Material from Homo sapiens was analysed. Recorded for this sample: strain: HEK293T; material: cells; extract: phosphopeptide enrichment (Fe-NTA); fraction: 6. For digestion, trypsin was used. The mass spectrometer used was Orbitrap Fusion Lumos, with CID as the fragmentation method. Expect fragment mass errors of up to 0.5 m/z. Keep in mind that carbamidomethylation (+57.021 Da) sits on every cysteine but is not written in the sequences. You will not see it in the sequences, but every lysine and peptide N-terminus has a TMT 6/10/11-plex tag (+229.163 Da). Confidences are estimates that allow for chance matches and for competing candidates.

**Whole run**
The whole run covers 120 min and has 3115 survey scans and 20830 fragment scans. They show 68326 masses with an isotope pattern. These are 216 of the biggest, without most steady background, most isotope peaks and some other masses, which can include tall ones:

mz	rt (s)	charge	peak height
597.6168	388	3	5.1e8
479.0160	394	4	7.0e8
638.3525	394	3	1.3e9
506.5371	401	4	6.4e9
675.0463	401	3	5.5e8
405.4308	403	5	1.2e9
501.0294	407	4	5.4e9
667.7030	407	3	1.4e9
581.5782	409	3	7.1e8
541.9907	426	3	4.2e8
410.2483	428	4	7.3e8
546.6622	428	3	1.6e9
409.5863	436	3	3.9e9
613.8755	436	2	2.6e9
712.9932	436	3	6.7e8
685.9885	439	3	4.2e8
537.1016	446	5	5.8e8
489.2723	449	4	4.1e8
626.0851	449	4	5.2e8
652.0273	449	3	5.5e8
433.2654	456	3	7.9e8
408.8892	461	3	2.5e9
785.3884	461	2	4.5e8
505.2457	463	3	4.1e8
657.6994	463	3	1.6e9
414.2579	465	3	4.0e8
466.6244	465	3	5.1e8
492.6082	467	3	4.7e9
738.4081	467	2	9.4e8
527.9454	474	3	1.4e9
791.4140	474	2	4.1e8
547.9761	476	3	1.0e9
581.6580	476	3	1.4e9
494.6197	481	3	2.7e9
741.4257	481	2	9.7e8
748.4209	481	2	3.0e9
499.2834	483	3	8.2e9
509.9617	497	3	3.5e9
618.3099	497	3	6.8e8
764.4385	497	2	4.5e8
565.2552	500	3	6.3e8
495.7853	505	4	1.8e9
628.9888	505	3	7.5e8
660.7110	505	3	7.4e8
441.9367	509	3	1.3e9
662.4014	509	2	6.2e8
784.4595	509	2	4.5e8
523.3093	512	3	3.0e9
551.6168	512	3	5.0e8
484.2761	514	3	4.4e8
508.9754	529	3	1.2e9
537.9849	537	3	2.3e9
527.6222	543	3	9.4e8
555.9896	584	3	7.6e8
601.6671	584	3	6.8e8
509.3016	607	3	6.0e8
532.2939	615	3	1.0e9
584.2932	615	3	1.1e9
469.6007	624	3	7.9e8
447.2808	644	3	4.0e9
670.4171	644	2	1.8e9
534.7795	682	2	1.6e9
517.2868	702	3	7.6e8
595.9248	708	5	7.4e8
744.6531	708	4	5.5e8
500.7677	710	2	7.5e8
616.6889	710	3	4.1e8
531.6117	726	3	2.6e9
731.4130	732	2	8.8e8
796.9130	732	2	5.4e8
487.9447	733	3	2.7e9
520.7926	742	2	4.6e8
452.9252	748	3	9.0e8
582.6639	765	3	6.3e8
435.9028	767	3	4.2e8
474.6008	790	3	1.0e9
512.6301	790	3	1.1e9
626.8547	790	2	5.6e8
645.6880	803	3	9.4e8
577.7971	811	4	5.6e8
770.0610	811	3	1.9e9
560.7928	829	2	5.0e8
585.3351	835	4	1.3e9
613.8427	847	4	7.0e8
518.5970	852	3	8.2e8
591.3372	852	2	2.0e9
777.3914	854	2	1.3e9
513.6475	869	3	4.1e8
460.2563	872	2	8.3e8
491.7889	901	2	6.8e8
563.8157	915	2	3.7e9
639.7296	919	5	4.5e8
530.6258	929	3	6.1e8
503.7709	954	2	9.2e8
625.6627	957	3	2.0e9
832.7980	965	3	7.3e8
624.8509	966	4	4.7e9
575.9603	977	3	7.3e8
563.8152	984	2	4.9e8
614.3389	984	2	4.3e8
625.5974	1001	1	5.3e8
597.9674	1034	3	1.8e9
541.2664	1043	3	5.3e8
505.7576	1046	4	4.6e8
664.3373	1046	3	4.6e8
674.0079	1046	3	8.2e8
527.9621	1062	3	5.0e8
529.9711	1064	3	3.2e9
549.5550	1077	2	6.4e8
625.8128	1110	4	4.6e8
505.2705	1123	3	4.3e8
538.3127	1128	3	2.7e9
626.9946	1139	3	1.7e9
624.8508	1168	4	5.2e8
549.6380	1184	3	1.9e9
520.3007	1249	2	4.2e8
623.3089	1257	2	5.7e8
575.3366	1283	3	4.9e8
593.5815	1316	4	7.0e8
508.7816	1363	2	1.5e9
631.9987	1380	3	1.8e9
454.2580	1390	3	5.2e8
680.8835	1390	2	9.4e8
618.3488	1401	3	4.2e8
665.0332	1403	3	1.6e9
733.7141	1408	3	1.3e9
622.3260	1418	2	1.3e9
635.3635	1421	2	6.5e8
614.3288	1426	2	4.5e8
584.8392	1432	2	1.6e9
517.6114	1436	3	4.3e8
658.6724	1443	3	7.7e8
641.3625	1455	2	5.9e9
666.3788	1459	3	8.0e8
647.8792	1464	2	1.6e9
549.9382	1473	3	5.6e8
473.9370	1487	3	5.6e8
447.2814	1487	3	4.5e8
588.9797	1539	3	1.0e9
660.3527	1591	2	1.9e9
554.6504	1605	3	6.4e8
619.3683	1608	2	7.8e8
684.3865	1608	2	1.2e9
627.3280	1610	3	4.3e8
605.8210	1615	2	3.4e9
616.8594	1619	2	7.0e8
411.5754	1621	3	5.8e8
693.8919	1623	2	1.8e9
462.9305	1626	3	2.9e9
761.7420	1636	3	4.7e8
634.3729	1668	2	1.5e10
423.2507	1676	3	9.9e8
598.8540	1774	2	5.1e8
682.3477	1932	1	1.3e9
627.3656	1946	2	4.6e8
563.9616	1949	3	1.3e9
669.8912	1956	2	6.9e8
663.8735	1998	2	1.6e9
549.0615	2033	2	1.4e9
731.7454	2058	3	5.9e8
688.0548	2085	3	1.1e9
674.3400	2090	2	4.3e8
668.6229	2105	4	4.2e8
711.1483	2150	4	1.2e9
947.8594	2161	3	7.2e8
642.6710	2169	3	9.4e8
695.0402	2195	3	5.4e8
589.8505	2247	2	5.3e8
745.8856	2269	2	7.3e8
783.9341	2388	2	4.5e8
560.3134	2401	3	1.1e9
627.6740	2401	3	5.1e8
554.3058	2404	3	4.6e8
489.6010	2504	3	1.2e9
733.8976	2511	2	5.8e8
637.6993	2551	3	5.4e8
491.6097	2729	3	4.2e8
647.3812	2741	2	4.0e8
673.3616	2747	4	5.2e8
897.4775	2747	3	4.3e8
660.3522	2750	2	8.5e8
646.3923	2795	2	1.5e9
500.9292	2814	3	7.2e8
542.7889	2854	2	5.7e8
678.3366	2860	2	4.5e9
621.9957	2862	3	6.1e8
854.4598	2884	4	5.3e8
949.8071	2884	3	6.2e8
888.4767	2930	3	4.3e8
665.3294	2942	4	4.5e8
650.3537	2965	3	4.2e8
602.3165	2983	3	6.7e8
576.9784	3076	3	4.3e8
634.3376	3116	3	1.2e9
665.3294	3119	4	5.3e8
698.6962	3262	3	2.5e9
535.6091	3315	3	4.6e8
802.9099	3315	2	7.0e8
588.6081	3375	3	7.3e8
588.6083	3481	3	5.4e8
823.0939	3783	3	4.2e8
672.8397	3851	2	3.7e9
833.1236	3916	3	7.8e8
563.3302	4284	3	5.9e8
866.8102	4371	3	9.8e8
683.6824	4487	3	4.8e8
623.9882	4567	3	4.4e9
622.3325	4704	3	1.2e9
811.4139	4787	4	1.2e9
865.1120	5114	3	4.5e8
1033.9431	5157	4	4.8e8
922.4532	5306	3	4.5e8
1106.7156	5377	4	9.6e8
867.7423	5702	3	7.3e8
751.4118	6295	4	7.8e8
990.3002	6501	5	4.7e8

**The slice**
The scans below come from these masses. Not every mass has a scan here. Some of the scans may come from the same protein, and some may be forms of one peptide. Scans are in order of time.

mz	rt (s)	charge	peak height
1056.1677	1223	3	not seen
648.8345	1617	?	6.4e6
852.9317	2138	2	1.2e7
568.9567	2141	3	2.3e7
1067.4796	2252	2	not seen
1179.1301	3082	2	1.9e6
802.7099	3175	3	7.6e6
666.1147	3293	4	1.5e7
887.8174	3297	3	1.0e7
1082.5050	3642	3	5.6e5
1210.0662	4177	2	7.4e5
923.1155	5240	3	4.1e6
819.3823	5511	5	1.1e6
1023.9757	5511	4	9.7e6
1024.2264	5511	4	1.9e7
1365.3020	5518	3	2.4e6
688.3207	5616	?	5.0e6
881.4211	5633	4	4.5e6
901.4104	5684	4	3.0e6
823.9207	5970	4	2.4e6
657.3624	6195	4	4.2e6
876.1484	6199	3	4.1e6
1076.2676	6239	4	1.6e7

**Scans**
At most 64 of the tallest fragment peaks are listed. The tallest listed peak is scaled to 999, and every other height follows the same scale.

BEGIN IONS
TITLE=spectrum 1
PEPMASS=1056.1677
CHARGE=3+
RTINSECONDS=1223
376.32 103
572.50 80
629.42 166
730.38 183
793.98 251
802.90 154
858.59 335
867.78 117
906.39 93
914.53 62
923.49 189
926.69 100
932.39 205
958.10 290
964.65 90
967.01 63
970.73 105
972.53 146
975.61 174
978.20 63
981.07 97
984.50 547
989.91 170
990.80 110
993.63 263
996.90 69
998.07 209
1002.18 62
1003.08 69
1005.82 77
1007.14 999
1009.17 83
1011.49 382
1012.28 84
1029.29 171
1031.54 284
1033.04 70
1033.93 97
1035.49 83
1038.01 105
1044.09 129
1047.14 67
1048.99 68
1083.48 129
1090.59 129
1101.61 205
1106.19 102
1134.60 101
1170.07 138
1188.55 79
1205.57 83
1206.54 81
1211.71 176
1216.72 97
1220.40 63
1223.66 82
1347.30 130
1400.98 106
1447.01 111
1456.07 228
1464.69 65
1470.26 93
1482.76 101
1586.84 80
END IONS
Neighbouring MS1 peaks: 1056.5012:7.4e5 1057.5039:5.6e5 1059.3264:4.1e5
Labelled peaks: 376.32 -> y1, 572.50 -> y3, 629.42 -> y4, 730.38 -> y5, 858.59 -> y7, 972.53 -> y8, 1101.61 -> y9, 1216.72 -> y10, 1482.76 -> y12, 867.78 -> y14²⁺, 932.39 -> y15²⁺, 989.91 -> y16²⁺, 1188.55 -> b6, 1033.93 -> b13²⁺, 1464.69 -> y12-H2O, 923.49 -> y15-H2O²⁺, 981.07 -> y16-H2O²⁺, 975.61 -> b5-H3PO4, 1090.59 -> b6-H3PO4, 1205.57 -> b7-H3PO4, 1586.84 -> b10-H3PO4, 793.98 -> b10-H3PO4²⁺, 967.01 -> b12-H2O²⁺, 984.50 -> b13-H3PO4²⁺, 1048.99 -> b14-H3PO4²⁺, 1106.19 -> b15-H3PO4²⁺, 1134.60 -> b16-H3PO4²⁺, 1170.07 -> b17-H3PO4²⁺, 1220.40 -> b18-H3PO4²⁺, 1347.30 -> b21-H3PO4²⁺
Best candidate: TKFAS[+79.9663]DDEHDEHDENGATGPVK (prob. 0.80); or T[+79.9663]KFASDDEHDEHDENGATGPVK (prob. 0.15)
Positional isomers that this scan does not fully resolve.
Source protein: Lupus La protein (SSB, P05455)

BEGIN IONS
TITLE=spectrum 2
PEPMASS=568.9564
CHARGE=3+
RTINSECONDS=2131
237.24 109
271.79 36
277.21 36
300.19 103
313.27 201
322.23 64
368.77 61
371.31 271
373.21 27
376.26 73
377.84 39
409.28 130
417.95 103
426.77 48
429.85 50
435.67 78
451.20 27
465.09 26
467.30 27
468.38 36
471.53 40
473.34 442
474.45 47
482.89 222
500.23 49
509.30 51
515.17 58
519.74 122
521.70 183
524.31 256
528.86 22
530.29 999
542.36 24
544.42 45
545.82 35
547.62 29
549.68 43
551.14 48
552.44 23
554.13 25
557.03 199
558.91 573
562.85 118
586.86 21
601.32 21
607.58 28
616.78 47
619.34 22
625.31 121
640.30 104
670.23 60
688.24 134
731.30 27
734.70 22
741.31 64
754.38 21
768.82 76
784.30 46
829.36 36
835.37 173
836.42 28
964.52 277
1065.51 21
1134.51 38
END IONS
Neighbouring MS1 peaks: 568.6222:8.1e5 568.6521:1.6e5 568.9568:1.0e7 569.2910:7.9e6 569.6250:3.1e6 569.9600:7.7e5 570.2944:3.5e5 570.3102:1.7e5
Labelled peaks: 376.26 -> y1, 473.34 -> y2, 237.24 -> y2²⁺, 640.30 -> y3, 741.31 -> y4, 371.31 -> y4²⁺, 435.67 -> y5²⁺, 509.30 -> y6²⁺, 601.32 -> b4, 688.24 -> b5, 835.37 -> b6, 964.52 -> b7, 482.89 -> b7²⁺, 1065.51 -> b8, 542.36 -> y3-H3PO4, 271.79 -> y3-H3PO4²⁺, 322.23 -> y4-H3PO4²⁺, 409.28 -> b6-H2O²⁺, 524.31 -> b8-H2O²⁺, 1134.51 -> b9-H3PO4, 562.85 -> precursor-H2O³⁺, 474.45 -> y2 M+1, 836.42 -> b6 M+1
Best candidate: GLNSSFETS[+79.9663]PK (prob. 0.99)
Source protein: Serine/threonine-protein kinase VRK3 (VRK3, Q8IV63)

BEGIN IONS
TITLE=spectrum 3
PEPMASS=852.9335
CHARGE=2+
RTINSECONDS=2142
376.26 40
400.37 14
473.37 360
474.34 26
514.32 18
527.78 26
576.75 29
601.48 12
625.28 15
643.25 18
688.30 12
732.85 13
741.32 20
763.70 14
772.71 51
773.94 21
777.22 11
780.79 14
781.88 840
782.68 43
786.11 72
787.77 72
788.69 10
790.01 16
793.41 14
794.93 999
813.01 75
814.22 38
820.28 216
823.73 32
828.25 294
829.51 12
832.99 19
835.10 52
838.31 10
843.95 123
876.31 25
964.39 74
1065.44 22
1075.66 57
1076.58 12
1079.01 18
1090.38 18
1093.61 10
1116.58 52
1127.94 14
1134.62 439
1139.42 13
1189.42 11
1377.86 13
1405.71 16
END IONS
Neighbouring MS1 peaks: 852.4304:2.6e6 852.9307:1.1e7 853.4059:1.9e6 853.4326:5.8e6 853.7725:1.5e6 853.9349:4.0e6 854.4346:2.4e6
Same neutral mass as scan 2, at another charge and at about the same time. Recurring here: that scan's b7, b8, y1, y2 and y4.
Labelled peaks: 376.26 -> y1, 473.37 -> y2, 741.32 -> y4, 964.39 -> b7, 1065.44 -> b8, 643.25 -> y4-H3PO4, 1134.62 -> b9-H3PO4, 843.95 -> precursor-H2O²⁺, 474.34 -> y2 M+1
Best candidate: GLNSSFETS[+79.9663]PK (prob. 0.98)
Source protein: Serine/threonine-protein kinase VRK3 (VRK3, Q8IV63)

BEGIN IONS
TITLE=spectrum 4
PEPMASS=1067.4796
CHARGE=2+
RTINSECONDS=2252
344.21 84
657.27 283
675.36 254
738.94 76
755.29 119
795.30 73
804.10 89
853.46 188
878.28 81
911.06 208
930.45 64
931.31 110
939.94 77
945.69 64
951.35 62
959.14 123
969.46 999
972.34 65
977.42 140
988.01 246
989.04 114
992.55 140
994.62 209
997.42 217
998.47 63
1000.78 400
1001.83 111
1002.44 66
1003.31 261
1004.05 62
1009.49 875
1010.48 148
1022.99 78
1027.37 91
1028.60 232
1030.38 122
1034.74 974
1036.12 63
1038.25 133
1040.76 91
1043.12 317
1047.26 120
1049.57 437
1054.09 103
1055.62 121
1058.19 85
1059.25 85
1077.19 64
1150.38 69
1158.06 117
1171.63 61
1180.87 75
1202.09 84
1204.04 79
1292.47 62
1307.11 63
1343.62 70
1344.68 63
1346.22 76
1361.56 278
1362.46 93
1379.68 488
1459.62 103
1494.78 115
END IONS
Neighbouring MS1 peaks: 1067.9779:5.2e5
Labelled peaks: 878.28 -> y8, 977.42 -> y9, 1292.47 -> y11, 1379.68 -> y12, 1494.78 -> y13, 755.29 -> b4, 1028.60 -> b6, 675.36 -> y7-NH3, 1361.56 -> y12-H2O, 738.94 -> y13-H2O²⁺, 657.27 -> b4-H3PO4, 930.45 -> b6-H3PO4, 1362.46 -> y12-H2O M+1
Best candidate: RS[+79.9663]SDSWEVWGSASTNR (prob. 0.55); or RSS[+79.9663]DSWEVWGSASTNR (prob. 0.40)
Positional isomers that this scan does not fully resolve.
Source protein: ADP-ribosylation factor GTPase-activating protein 1 (ARFGAP1, Q8N6T3)

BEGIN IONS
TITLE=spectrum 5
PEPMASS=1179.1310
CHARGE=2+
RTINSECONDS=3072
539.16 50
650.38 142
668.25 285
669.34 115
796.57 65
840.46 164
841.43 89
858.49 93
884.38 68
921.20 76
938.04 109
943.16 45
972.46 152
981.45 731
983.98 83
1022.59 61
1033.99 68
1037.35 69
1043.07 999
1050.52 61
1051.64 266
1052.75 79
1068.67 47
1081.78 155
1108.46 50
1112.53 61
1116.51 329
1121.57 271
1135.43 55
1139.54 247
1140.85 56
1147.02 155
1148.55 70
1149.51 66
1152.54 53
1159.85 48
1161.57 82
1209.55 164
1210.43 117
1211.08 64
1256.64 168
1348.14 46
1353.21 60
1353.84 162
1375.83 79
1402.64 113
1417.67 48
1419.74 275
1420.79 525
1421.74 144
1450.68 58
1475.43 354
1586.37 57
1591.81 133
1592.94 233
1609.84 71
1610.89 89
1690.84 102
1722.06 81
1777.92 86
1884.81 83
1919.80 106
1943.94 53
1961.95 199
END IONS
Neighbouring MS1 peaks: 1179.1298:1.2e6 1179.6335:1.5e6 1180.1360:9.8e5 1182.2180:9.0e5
Labelled peaks: 539.16 -> y2, 668.25 -> y3, 884.38 -> y5, 1112.53 -> y7, 1209.55 -> y8, 1419.74 -> y10, 981.45 -> y13²⁺, 1148.55 -> b6, 650.38 -> y3-H2O, 1402.64 -> y10-NH3, 1943.94 -> y13-NH3, 840.46 -> b4-H3PO4, 1050.52 -> b6-H3PO4, 1375.83 -> b9-H3PO4, 1591.81 -> b11-H3PO4, 796.57 -> b11-H3PO4²⁺, 669.34 -> y3 M+1, 841.43 -> b4-H3PO4 M+1, 1210.43 -> y8 M+1
Best candidate: S[+79.9663]PSKPLPEVTDEYK (prob. 0.90); or SPS[+79.9663]KPLPEVTDEYK (prob. 0.10)
Positional isomers that this scan does not fully resolve.
Source protein: Lupus La protein (SSB, P05455)

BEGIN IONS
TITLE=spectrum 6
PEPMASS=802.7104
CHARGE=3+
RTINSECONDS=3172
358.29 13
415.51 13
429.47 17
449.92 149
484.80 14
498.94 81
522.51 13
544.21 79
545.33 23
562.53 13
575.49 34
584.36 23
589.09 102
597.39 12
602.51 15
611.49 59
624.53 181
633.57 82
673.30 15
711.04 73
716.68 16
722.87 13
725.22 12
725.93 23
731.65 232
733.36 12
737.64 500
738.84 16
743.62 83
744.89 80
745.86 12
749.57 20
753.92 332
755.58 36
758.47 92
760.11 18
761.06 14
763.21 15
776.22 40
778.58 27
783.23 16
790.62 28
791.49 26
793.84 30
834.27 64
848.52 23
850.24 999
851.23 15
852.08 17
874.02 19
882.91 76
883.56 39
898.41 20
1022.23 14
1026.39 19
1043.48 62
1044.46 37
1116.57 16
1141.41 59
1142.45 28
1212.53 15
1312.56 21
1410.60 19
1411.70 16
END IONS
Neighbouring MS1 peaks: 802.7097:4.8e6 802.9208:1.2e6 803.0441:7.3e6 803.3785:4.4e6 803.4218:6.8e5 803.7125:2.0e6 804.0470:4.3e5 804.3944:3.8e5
Labelled peaks: 544.21 -> y5, 711.04 -> y6, 1141.41 -> y10, 498.94 -> b6²⁺, 633.57 -> b9²⁺, 848.52 -> b13²⁺, 1043.48 -> y10-H3PO4, 1312.56 -> y13-H3PO4, 898.41 -> b6-H3PO4, 449.92 -> b6-H3PO4²⁺, 584.36 -> b9-H3PO4²⁺, 624.53 -> b9-H2O²⁺, 725.93 -> b12-H3PO4²⁺, 882.91 -> b14-H3PO4²⁺, 545.33 -> y5 M+1, 1142.45 -> y10 M+1
Best candidate: QAPFRS[+79.9663]PTAPSVFS[+79.9663]PTGNR (prob. 0.98)
Source protein: Negative elongation factor A (NELFA, Q9H3P2)

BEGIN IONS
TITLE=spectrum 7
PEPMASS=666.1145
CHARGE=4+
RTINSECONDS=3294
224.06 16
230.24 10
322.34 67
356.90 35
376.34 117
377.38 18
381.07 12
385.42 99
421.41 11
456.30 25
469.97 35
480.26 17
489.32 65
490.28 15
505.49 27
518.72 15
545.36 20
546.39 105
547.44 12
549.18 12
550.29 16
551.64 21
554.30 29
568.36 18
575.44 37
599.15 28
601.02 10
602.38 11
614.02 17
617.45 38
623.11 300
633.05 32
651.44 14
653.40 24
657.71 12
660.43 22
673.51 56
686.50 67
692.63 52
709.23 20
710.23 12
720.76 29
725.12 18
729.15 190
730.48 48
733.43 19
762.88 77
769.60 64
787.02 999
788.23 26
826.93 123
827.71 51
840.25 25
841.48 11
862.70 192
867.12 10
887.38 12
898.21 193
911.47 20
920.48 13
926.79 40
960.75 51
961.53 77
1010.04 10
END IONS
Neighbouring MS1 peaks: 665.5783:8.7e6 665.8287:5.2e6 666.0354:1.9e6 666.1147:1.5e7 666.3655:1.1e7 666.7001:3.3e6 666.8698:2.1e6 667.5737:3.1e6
Labelled peaks: 376.34 -> y1, 546.39 -> y3, 322.34 -> y4²⁺, 469.97 -> y7²⁺, 623.11 -> b8²⁺, 729.15 -> b10²⁺, 826.93 -> b12²⁺, 862.70 -> b13²⁺, 898.21 -> b14²⁺, 926.79 -> b15²⁺, 356.90 -> y5-H3PO4²⁺, 769.60 -> y6-H3PO4, 385.42 -> y6-H3PO4²⁺, 456.30 -> y8-H3PO4²⁺, 554.30 -> y10-H3PO4²⁺, 660.43 -> y12-H3PO4²⁺, 377.38 -> y1 M+1, 547.44 -> y3 M+1
Best candidate: EGTGALEKPDPVAAGS[+79.9663]PGLK (prob. 0.99)
Source protein: Zinc finger protein 764 (ZNF764, Q96H86) (or a close relative)

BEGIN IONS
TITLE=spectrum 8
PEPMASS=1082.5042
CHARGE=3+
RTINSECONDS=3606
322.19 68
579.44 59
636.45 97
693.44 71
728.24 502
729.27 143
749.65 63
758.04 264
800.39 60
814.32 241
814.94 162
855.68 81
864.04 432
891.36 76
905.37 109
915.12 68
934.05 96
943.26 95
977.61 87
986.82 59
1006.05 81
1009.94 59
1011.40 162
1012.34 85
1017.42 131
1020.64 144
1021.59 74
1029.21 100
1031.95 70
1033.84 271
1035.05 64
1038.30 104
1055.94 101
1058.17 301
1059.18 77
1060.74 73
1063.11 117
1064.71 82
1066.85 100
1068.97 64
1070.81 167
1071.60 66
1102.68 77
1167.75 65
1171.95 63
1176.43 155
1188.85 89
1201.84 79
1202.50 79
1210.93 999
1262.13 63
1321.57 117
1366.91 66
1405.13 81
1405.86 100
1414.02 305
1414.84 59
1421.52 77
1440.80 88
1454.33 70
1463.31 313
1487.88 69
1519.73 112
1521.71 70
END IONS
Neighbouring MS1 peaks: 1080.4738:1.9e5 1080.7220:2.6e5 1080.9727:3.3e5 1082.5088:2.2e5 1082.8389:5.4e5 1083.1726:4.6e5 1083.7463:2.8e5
Labelled peaks: 322.19 -> y2, 728.24 -> y6, 1519.73 -> y13, 891.36 -> b6, 1020.64 -> b7, 579.44 -> b8²⁺, 636.45 -> b9²⁺, 693.44 -> b10²⁺, 758.04 -> b11²⁺, 814.32 -> b12²⁺, 864.04 -> b13²⁺, 1405.13 -> b23²⁺, 1176.43 -> y10-H2O, 1321.57 -> y12-NH3, 1421.52 -> y13-H3PO4, 1064.71 -> y19-H3PO4²⁺, 905.37 -> b14-H3PO4²⁺, 934.05 -> b15-H3PO4²⁺, 977.61 -> b16-H3PO4²⁺, 1017.42 -> b16-H2O²⁺, 1102.68 -> b18-H3PO4²⁺, 1414.02 -> b24-H3PO4²⁺, 1210.93 -> b20-H3PO4²⁺ or y21-H3PO4²⁺, 729.27 -> y6 M+1, 1021.59 -> b7 M+1
Best candidate: GQVTLYEHNNELVT[+79.9663]GSSYESPPPDFR (prob. 0.45); or GQVTLYEHNNELVTGS[+79.9663]SYESPPPDFR (prob. 0.20); or GQVTLYEHNNELVTGSS[+79.9663]YESPPPDFR (prob. 0.20); or GQVTLYEHNNELVTGSSYES[+79.9663]PPPDFR (prob. 0.15)
Positional isomers that this scan does not fully resolve.
Source protein: Aladin (AAAS, Q9NRG9)

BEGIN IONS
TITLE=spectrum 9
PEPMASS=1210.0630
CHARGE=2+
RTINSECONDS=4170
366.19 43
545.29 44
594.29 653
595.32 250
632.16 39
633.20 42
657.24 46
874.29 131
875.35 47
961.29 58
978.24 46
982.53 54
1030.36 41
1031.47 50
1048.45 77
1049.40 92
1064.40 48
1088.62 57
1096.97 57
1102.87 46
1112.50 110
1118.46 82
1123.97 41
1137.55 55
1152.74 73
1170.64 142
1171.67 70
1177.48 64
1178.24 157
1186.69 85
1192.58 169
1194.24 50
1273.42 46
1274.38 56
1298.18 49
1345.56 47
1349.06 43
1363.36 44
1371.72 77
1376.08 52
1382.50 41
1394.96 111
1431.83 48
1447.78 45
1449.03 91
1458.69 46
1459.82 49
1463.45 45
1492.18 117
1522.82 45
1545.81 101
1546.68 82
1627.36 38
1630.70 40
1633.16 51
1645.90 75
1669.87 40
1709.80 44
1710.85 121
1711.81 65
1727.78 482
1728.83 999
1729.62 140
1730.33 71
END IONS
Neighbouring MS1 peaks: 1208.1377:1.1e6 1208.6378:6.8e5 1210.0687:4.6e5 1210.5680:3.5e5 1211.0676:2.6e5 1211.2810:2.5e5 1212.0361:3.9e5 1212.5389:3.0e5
Labelled peaks: 594.29 -> y5, 1274.38 -> y10, 1371.72 -> y11, 1545.81 -> y13, 545.29 -> b2, 632.16 -> b3, 874.29 -> b5, 1048.45 -> b7, 1273.42 -> y11-H3PO4, 1447.78 -> y13-H3PO4, 1030.36 -> b7-H2O, 1727.78 -> b13-H3PO4, 595.32 -> y5 M+1, 875.35 -> b5 M+1, 1546.68 -> y13 M+1
Best candidate: EWSLESSPAQNWT[+79.9663]PPQPR (prob. 0.80); or EWSLESS[+79.9663]PAQNWTPPQPR (prob. 0.10)
Positional isomers that this scan does not fully resolve.
Source protein: ADP-ribosylation factor GTPase-activating protein 1 (ARFGAP1, Q8N6T3)

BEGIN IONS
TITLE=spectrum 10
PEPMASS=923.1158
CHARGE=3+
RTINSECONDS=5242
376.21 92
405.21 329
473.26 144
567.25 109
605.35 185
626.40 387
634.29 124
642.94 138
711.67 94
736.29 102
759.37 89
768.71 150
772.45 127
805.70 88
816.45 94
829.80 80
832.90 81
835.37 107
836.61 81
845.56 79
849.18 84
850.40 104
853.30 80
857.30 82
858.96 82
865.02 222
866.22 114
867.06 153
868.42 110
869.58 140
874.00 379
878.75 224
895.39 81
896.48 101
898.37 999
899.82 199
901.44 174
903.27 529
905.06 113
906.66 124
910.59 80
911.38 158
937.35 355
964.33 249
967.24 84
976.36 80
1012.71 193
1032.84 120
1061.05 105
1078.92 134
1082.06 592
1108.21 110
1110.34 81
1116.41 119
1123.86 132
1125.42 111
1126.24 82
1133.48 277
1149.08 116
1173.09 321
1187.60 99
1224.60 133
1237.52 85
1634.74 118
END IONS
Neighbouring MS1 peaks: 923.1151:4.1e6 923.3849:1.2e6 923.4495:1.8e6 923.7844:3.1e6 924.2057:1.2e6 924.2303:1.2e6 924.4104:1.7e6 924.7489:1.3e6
Labelled peaks: 405.21 -> y3, 605.35 -> y5, 736.29 -> y6, 850.40 -> y7, 937.35 -> y8, 1133.48 -> y10, 567.25 -> y10²⁺, 772.45 -> y13²⁺, 626.40 -> b4, 1224.60 -> b10, 1634.74 -> b13, 1082.06 -> b18²⁺, 816.45 -> y15-H3PO4²⁺, 874.00 -> y16-H3PO4²⁺, 711.67 -> b12-H3PO4²⁺, 867.06 -> b15-H3PO4²⁺, 910.59 -> b16-H3PO4²⁺, 1173.09 -> b20-H2O²⁺, 1116.41 -> y10-NH3 or b19-H2O²⁺
Best candidate: LPSVPTVDSVS[+79.9663]QDPVSNMSITER (prob. 0.85); or LPSVPTVDS[+79.9663]VSQDPVSNMSITER (prob. 0.10)
Positional isomers that this scan does not fully resolve.
Source protein: Lipopolysaccharide-responsive and beige-like anchor protein (LRBA, P50851)

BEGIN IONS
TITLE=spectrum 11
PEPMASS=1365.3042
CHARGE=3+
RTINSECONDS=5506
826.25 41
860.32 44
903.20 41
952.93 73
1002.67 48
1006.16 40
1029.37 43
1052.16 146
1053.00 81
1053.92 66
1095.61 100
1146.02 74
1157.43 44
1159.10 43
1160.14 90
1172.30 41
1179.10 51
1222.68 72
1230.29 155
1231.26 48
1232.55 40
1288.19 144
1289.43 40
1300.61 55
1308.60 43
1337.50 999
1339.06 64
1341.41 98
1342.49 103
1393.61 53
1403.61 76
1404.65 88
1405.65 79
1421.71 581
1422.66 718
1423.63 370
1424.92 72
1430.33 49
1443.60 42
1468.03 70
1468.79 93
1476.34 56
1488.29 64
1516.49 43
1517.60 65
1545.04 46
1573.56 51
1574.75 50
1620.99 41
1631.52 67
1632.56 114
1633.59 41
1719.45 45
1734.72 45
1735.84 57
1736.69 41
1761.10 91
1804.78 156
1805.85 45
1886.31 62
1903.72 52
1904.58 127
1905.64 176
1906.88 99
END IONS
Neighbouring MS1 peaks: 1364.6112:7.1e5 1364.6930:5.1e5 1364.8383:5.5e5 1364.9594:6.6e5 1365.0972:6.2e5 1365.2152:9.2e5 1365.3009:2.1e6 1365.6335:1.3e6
Labelled peaks: 826.25 -> y8, 1230.29 -> y12, 1516.49 -> y15, 1631.52 -> y16, 1904.58 -> y19, 952.93 -> y19²⁺, 1052.16 -> y21²⁺, 1288.19 -> y26²⁺, 1308.60 -> b11, 1421.71 -> b12, 1804.78 -> b16, 1341.41 -> y13-NH3, 1632.56 -> y17-H3PO4, 860.32 -> y18-H3PO4²⁺, 1905.64 -> y20-H3PO4, 1403.61 -> b12-H2O, 1404.65 -> b12-NH3, 1231.26 -> y12 M+1, 1342.49 -> y13-NH3 M+1, 1405.65 -> b12-NH3 M+1, 1633.59 -> y17-H3PO4 M+1, 1805.85 -> b16 M+1
Best candidate: SAVSPSTFNTSIPTNAVSVVSSVDSAQASDMGGES[+79.9663]PGSR picked at isotope +1 (prob. 0.65); or SAVSPSTFNTSIPTNAVSVVSSVDSAQASDMGGESPGS[+79.9663]R picked at isotope +1 (prob. 0.10); or SAVSPSTFNTSIPTN[+0.9840]AVSVVSSVDSAQASDMGGES[+79.9663]PGSR (prob. 0.05); or none of these (prob. 0.20)
Source protein: Lipopolysaccharide-responsive and beige-like anchor protein (LRBA, P50851), if the peptide is right

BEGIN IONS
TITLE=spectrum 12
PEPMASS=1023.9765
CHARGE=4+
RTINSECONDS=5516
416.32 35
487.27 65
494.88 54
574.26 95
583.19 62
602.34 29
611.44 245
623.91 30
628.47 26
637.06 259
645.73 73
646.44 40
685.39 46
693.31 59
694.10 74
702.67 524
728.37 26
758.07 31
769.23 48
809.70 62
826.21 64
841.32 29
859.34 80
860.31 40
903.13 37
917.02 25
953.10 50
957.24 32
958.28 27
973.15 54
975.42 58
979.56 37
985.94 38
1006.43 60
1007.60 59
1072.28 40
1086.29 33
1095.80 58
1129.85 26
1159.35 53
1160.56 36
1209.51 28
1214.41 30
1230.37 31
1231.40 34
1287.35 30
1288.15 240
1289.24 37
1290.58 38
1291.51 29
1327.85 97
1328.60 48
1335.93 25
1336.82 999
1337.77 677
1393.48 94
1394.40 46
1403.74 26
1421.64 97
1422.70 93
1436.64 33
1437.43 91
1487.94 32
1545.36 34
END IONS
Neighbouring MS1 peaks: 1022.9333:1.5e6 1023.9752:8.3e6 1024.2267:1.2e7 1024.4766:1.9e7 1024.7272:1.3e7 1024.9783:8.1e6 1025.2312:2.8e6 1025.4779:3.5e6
Labelled peaks: 583.19 -> y5, 769.23 -> y7, 826.21 -> y8, 957.24 -> y9, 1072.28 -> y10, 1159.35 -> y11, 1230.37 -> y12, 1288.15 -> y26²⁺, 1336.82 -> y27²⁺, 1393.48 -> y28²⁺, 1436.64 -> y29²⁺, 487.27 -> b3, 574.26 -> b4, 859.34 -> b7, 1006.43 -> b8, 611.44 -> b10²⁺, 1421.64 -> b12, 728.37 -> y8-H3PO4, 1290.58 -> b11-H2O, 1403.74 -> b12-H2O, 1327.85 -> y27-H2O²⁺ or y27-NH3²⁺, 1422.70 -> b12 M+1
Best candidate: SAVSPSTFNTSIPTNAVSVVSSVDSAQASDMGGES[+79.9663]PGSR (prob. 0.95); or SAVSPSTFNTSIPTNAVSVVSSVDSAQASDMGGESPGS[+79.9663]R (prob. 0.05)
Positional isomers that this scan does not fully resolve.
Source protein: Lipopolysaccharide-responsive and beige-like anchor protein (LRBA, P50851)

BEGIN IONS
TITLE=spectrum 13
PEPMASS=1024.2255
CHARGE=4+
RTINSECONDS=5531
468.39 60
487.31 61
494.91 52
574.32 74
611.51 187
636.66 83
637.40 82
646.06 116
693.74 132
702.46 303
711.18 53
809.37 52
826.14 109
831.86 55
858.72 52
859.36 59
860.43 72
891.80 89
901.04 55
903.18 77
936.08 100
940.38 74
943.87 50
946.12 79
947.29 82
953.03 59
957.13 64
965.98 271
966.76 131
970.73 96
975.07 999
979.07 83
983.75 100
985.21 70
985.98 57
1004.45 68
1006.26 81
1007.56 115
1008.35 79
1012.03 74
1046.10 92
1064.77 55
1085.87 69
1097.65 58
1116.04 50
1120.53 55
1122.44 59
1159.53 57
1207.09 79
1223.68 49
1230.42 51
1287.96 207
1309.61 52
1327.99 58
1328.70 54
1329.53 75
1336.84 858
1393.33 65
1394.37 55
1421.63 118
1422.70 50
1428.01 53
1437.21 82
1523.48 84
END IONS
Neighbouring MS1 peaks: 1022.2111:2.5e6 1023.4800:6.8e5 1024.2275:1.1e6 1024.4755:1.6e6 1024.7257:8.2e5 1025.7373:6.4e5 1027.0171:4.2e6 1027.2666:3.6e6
Labelled peaks: 826.14 -> y8, 957.13 -> y9, 1230.42 -> y12, 1287.96 -> y26²⁺, 1336.84 -> y27²⁺, 487.31 -> b3, 574.32 -> b4, 1006.26 -> b8, 1120.53 -> b9, 1421.63 -> b12, 860.43 -> y18-H3PO4²⁺, 702.46 -> b12-H2O²⁺, 1422.70 -> b12 M+1
Best candidate: SAVSPSTFNTSIPTNAVSVVSSVDSAQASDMGGES[+79.9663]PGSR picked at isotope +1 (prob. 0.70); or SAVSPSTFNTSIPTNAVSVVSSVDSAQASDMGGESPGS[+79.9663]R picked at isotope +1 (prob. 0.10); or none of these (prob. 0.20)
Positional isomers that this scan does not fully resolve.
Source protein: Lipopolysaccharide-responsive and beige-like anchor protein (LRBA, P50851), if the peptide is right

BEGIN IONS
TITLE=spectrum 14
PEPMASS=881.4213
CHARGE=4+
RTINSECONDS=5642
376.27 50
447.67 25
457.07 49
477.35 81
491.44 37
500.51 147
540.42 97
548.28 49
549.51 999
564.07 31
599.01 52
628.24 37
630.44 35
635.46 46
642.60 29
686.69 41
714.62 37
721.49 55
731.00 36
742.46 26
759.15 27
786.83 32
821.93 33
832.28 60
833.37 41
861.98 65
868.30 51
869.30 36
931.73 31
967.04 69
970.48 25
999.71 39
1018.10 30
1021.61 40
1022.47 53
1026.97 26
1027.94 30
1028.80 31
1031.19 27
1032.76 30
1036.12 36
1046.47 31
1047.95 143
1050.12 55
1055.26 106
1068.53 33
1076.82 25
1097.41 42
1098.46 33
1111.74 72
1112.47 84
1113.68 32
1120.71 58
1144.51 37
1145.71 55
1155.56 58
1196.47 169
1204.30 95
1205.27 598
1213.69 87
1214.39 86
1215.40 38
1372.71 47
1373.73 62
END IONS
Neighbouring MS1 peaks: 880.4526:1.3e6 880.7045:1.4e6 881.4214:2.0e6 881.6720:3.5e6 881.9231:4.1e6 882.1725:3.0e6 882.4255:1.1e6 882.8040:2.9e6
Labelled peaks: 376.27 -> y1, 477.35 -> y2, 548.28 -> y3, 635.46 -> y4, 1097.41 -> y8, 549.51 -> y8²⁺, 1196.47 -> y9, 967.04 -> y16²⁺, 742.46 -> b5, 1144.51 -> b9, 1372.71 -> b11, 1055.26 -> b18²⁺, 1120.71 -> b19²⁺, 1213.69 -> b21²⁺, 999.71 -> y8-H3PO4, 500.51 -> y8-H3PO4²⁺, 540.42 -> y8-H2O²⁺, 1026.97 -> y18-H3PO4²⁺, 1098.46 -> y8 M+1
Best candidate: LTALNDSSLDLSMDSDNSMSVPS[+79.9663]PTSATK (prob. 0.95)
Source protein: Poly(A) polymerase alpha (PAPOLA, P51003)

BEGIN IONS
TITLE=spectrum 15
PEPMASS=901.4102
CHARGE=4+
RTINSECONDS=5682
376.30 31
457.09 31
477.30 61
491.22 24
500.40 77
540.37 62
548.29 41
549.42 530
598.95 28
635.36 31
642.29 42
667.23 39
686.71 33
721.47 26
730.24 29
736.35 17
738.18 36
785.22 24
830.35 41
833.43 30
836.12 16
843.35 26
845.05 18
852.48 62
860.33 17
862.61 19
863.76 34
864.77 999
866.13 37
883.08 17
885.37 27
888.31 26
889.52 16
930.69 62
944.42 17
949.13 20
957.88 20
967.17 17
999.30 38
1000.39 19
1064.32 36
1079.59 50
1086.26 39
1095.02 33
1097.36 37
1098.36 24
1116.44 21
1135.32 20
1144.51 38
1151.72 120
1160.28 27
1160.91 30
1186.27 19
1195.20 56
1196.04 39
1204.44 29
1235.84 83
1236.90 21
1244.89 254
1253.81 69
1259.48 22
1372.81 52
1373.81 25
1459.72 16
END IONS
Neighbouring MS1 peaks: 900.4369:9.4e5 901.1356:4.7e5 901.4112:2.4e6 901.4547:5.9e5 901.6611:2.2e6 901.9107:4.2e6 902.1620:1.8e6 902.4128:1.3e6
Relative to scan 14, the neutral mass is about 79.96 Da heavier. Shared peaks include that scan's b9, b11, y1, y2, y3, y4, y8 and y8²⁺. Moved by the same mass, divided by the ion's charge: that scan's b18²⁺ to 1095.02.
Labelled peaks: 376.30 -> y1, 477.30 -> y2, 548.29 -> y3, 635.36 -> y4, 833.43 -> y6, 1097.36 -> y8, 549.42 -> y8²⁺, 598.95 -> y9²⁺, 642.29 -> y10²⁺, 866.13 -> y14²⁺, 944.42 -> b7, 1144.51 -> b9, 1259.48 -> b10, 1372.81 -> b11, 1459.72 -> b12, 1095.02 -> b18²⁺, 500.40 -> y8-H3PO4²⁺, 1151.72 -> b19-H2O²⁺, 1244.89 -> b21-H2O²⁺ or b21-NH3²⁺, 1098.36 -> y8 M+1
Best candidate: LTALNDSSLDLSMDS[+79.9663]DNSMSVPS[+79.9663]PTSATK (prob. 0.55); or LTALNDSSLDLSMDSDNS[+79.9663]MSVPS[+79.9663]PTSATK (prob. 0.25); or LTALNDSSLDLS[+79.9663]MDSDNSMSVPS[+79.9663]PTSATK (prob. 0.15)
Positional isomers that this scan does not fully resolve.
Source protein: Poly(A) polymerase alpha (PAPOLA, P51003)

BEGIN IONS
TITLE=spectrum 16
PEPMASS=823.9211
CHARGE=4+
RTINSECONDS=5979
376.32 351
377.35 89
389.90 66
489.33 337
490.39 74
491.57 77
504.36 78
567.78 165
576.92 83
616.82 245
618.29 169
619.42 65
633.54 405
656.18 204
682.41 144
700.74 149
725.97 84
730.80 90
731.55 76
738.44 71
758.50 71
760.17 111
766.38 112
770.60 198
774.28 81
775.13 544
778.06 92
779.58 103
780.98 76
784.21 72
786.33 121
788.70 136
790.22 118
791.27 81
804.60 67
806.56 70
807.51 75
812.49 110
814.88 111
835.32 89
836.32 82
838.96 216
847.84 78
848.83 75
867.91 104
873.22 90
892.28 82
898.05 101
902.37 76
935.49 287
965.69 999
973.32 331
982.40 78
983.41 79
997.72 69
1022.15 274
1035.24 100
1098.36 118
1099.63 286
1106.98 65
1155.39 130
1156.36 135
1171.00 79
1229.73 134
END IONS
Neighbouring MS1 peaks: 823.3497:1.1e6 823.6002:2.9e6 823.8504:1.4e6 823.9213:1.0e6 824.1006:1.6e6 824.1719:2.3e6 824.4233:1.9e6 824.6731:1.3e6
Labelled peaks: 504.36 -> y4, 760.17 -> y6, 788.70 -> y13²⁺, 1022.15 -> y17²⁺, 779.58 -> y13-H2O²⁺, 935.49 -> b7-H2O, 867.91 -> b15-H3PO4²⁺, 758.50 -> a6, 965.69 -> y16²⁺ or b16²⁺
Best candidate: LVSSAVS[+79.9663]PSIIPQEDPSQQFLQQSLER (prob. 0.70); or LVSSAVSPS[+79.9663]IIPQEDPSQQFLQQSLER (prob. 0.05); or LVSS[+79.9663]AVSPSIIPQEDPSQQFLQQSLER (prob. 0.05); or LVS[+79.9663]SAVSPSIIPQEDPSQQFLQQSLER (prob. 0.05)
Positional isomers that this scan does not fully resolve.
Source protein: Integrator complex subunit 4 (INTS4, Q96HW7)

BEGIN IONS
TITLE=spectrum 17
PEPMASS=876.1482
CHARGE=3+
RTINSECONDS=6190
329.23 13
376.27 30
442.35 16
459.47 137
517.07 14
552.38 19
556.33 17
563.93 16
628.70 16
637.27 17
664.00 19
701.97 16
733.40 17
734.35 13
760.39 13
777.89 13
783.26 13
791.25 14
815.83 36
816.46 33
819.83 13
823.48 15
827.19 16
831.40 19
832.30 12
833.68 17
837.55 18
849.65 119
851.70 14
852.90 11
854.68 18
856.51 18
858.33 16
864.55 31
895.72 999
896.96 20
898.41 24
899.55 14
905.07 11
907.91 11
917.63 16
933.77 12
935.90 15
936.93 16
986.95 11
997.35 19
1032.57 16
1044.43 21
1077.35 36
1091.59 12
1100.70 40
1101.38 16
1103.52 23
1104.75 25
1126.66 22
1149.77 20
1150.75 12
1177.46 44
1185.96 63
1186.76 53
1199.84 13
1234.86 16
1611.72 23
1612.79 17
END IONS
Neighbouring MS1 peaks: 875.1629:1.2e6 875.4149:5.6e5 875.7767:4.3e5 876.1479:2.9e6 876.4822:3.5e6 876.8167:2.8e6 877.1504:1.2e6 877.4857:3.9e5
Labelled peaks: 376.27 -> y1, 459.47 -> y4²⁺, 1103.52 -> y6, 815.83 -> y11²⁺, 1185.96 -> y7-NH3, 1044.43 -> y16-H3PO4²⁺, 1100.70 -> y17-H3PO4²⁺, 1126.66 -> b9-H3PO4, 1611.72 -> b14-H3PO4, 1077.35 -> b17-H3PO4²⁺, 1612.79 -> b14-H3PO4 M+1
Best candidate: VLNTGS[+79.9663]DVEEAVADALKK (prob. 0.85); or VLNT[+79.9663]GSDVEEAVADALKK (prob. 0.10)
Positional isomers that this scan does not fully resolve.
Source protein: CLIP-associating protein 2 (CLASP2, O75122)

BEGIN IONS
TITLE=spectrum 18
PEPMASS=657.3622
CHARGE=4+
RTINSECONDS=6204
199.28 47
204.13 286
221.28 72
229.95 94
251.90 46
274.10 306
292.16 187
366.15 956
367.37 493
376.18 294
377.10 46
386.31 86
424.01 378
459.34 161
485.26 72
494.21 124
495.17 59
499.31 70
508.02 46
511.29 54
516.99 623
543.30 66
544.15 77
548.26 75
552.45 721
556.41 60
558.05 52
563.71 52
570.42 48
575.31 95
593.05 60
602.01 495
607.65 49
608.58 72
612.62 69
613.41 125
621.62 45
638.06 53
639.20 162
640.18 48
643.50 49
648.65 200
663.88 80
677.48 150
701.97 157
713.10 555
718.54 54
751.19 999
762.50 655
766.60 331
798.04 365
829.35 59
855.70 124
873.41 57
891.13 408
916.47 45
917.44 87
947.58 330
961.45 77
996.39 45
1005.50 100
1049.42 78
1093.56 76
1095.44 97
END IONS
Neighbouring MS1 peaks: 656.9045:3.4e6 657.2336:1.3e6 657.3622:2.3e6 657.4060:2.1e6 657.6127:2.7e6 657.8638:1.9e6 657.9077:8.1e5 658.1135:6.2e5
Labelled peaks: 376.18 -> y1, 424.01 -> y3²⁺, 917.44 -> y4, 459.34 -> y4²⁺, 516.99 -> y5²⁺, 552.45 -> y6²⁺, 602.01 -> y7²⁺, 701.97 -> y9²⁺, 766.60 -> y10²⁺, 556.41 -> b3, 996.39 -> b7, 1095.44 -> b8, 677.48 -> b10²⁺, 713.10 -> b11²⁺, 762.50 -> b12²⁺, 798.04 -> b13²⁺, 855.70 -> b14²⁺, 891.13 -> b15²⁺, 947.58 -> b16²⁺, 563.71 -> b9-H3PO4²⁺, 663.88 -> b11-H3PO4²⁺, 377.10 -> y1 M+1
Best candidate: VLNTGS[+79.9663]DVEEAVADALKK (prob. 0.65); or VLNT[+79.9663]GSDVEEAVADALKK (prob. 0.35)
Positional isomers that this scan does not fully resolve.
Source protein: CLIP-associating protein 2 (CLASP2, O75122)

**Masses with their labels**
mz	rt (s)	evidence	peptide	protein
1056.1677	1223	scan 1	TKFAS[+79.9663]DDEHDEHDENGATGPVK (site uncertain)	SSB
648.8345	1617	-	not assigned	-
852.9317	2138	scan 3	GLNSSFETS[+79.9663]PK	VRK3
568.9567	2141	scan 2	GLNSSFETS[+79.9663]PK	VRK3
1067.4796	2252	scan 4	RS[+79.9663]SDSWEVWGSASTNR (site uncertain)	ARFGAP1
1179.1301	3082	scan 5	S[+79.9663]PSKPLPEVTDEYK (site uncertain)	SSB
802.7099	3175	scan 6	QAPFRS[+79.9663]PTAPSVFS[+79.9663]PTGNR	NELFA
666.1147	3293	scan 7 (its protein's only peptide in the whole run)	EGTGALEKPDPVAAGS[+79.9663]PGLK	ZNF764 (or a close relative) (rests on one peptide)
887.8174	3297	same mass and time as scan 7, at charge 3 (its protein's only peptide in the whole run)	EGTGALEKPDPVAAGS[+79.9663]PGLK	ZNF764 (or a close relative) (rests on one peptide)
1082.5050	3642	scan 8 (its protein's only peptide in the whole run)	GQVTLYEHNNELVT[+79.9663]GSSYESPPPDFR (site uncertain)	AAAS (rests on one peptide)
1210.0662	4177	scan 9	EWSLESSPAQNWT[+79.9663]PPQPR (site uncertain)	ARFGAP1
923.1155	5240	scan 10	LPSVPTVDSVS[+79.9663]QDPVSNMSITER (site uncertain)	LRBA
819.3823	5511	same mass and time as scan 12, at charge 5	SAVSPSTFNTSIPTNAVSVVSSVDSAQASDMGGES[+79.9663]PGSR (site uncertain)	LRBA
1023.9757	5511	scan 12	SAVSPSTFNTSIPTNAVSVVSSVDSAQASDMGGES[+79.9663]PGSR (site uncertain)	LRBA
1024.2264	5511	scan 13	SAVSPSTFNTSIPTNAVSVVSSVDSAQASDMGGES[+79.9663]PGSR picked at isotope +1 (uncertain)	LRBA, if the peptide is right
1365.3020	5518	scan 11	SAVSPSTFNTSIPTNAVSVVSSVDSAQASDMGGES[+79.9663]PGSR picked at isotope +1 (uncertain)	LRBA, if the peptide is right
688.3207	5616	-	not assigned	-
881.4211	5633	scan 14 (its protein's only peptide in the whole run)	LTALNDSSLDLSMDSDNSMSVPS[+79.9663]PTSATK	PAPOLA (rests on one peptide)
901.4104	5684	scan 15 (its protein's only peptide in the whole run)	LTALNDSSLDLSMDS[+79.9663]DNSMSVPS[+79.9663]PTSATK (site uncertain)	PAPOLA (rests on one peptide)
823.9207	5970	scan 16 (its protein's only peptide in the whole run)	LVSSAVS[+79.9663]PSIIPQEDPSQQFLQQSLER (site uncertain)	INTS4 (rests on one peptide)
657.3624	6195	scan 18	VLNTGS[+79.9663]DVEEAVADALKK (site uncertain)	CLASP2
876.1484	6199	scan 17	VLNTGS[+79.9663]DVEEAVADALKK (site uncertain)	CLASP2
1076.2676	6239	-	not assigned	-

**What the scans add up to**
- Scans 1 and 5: 2 peptides of Lupus La protein (SSB, P05455). These scans cover residues 92-105 and 362-383 of its 408 residues.
- Scans 4 and 9: 2 peptides of ADP-ribosylation factor GTPase-activating protein 1 (ARFGAP1, Q8N6T3). These scans cover residues 123-140 and 359-374 of its 406 residues.
- Scans 10 and 12: 2 peptides of Lipopolysaccharide-responsive and beige-like anchor protein (LRBA, P50851). These scans cover residues 1733-1771 and 1777-1799 of its 2863 residues. Scans 11 and 13 may belong here too.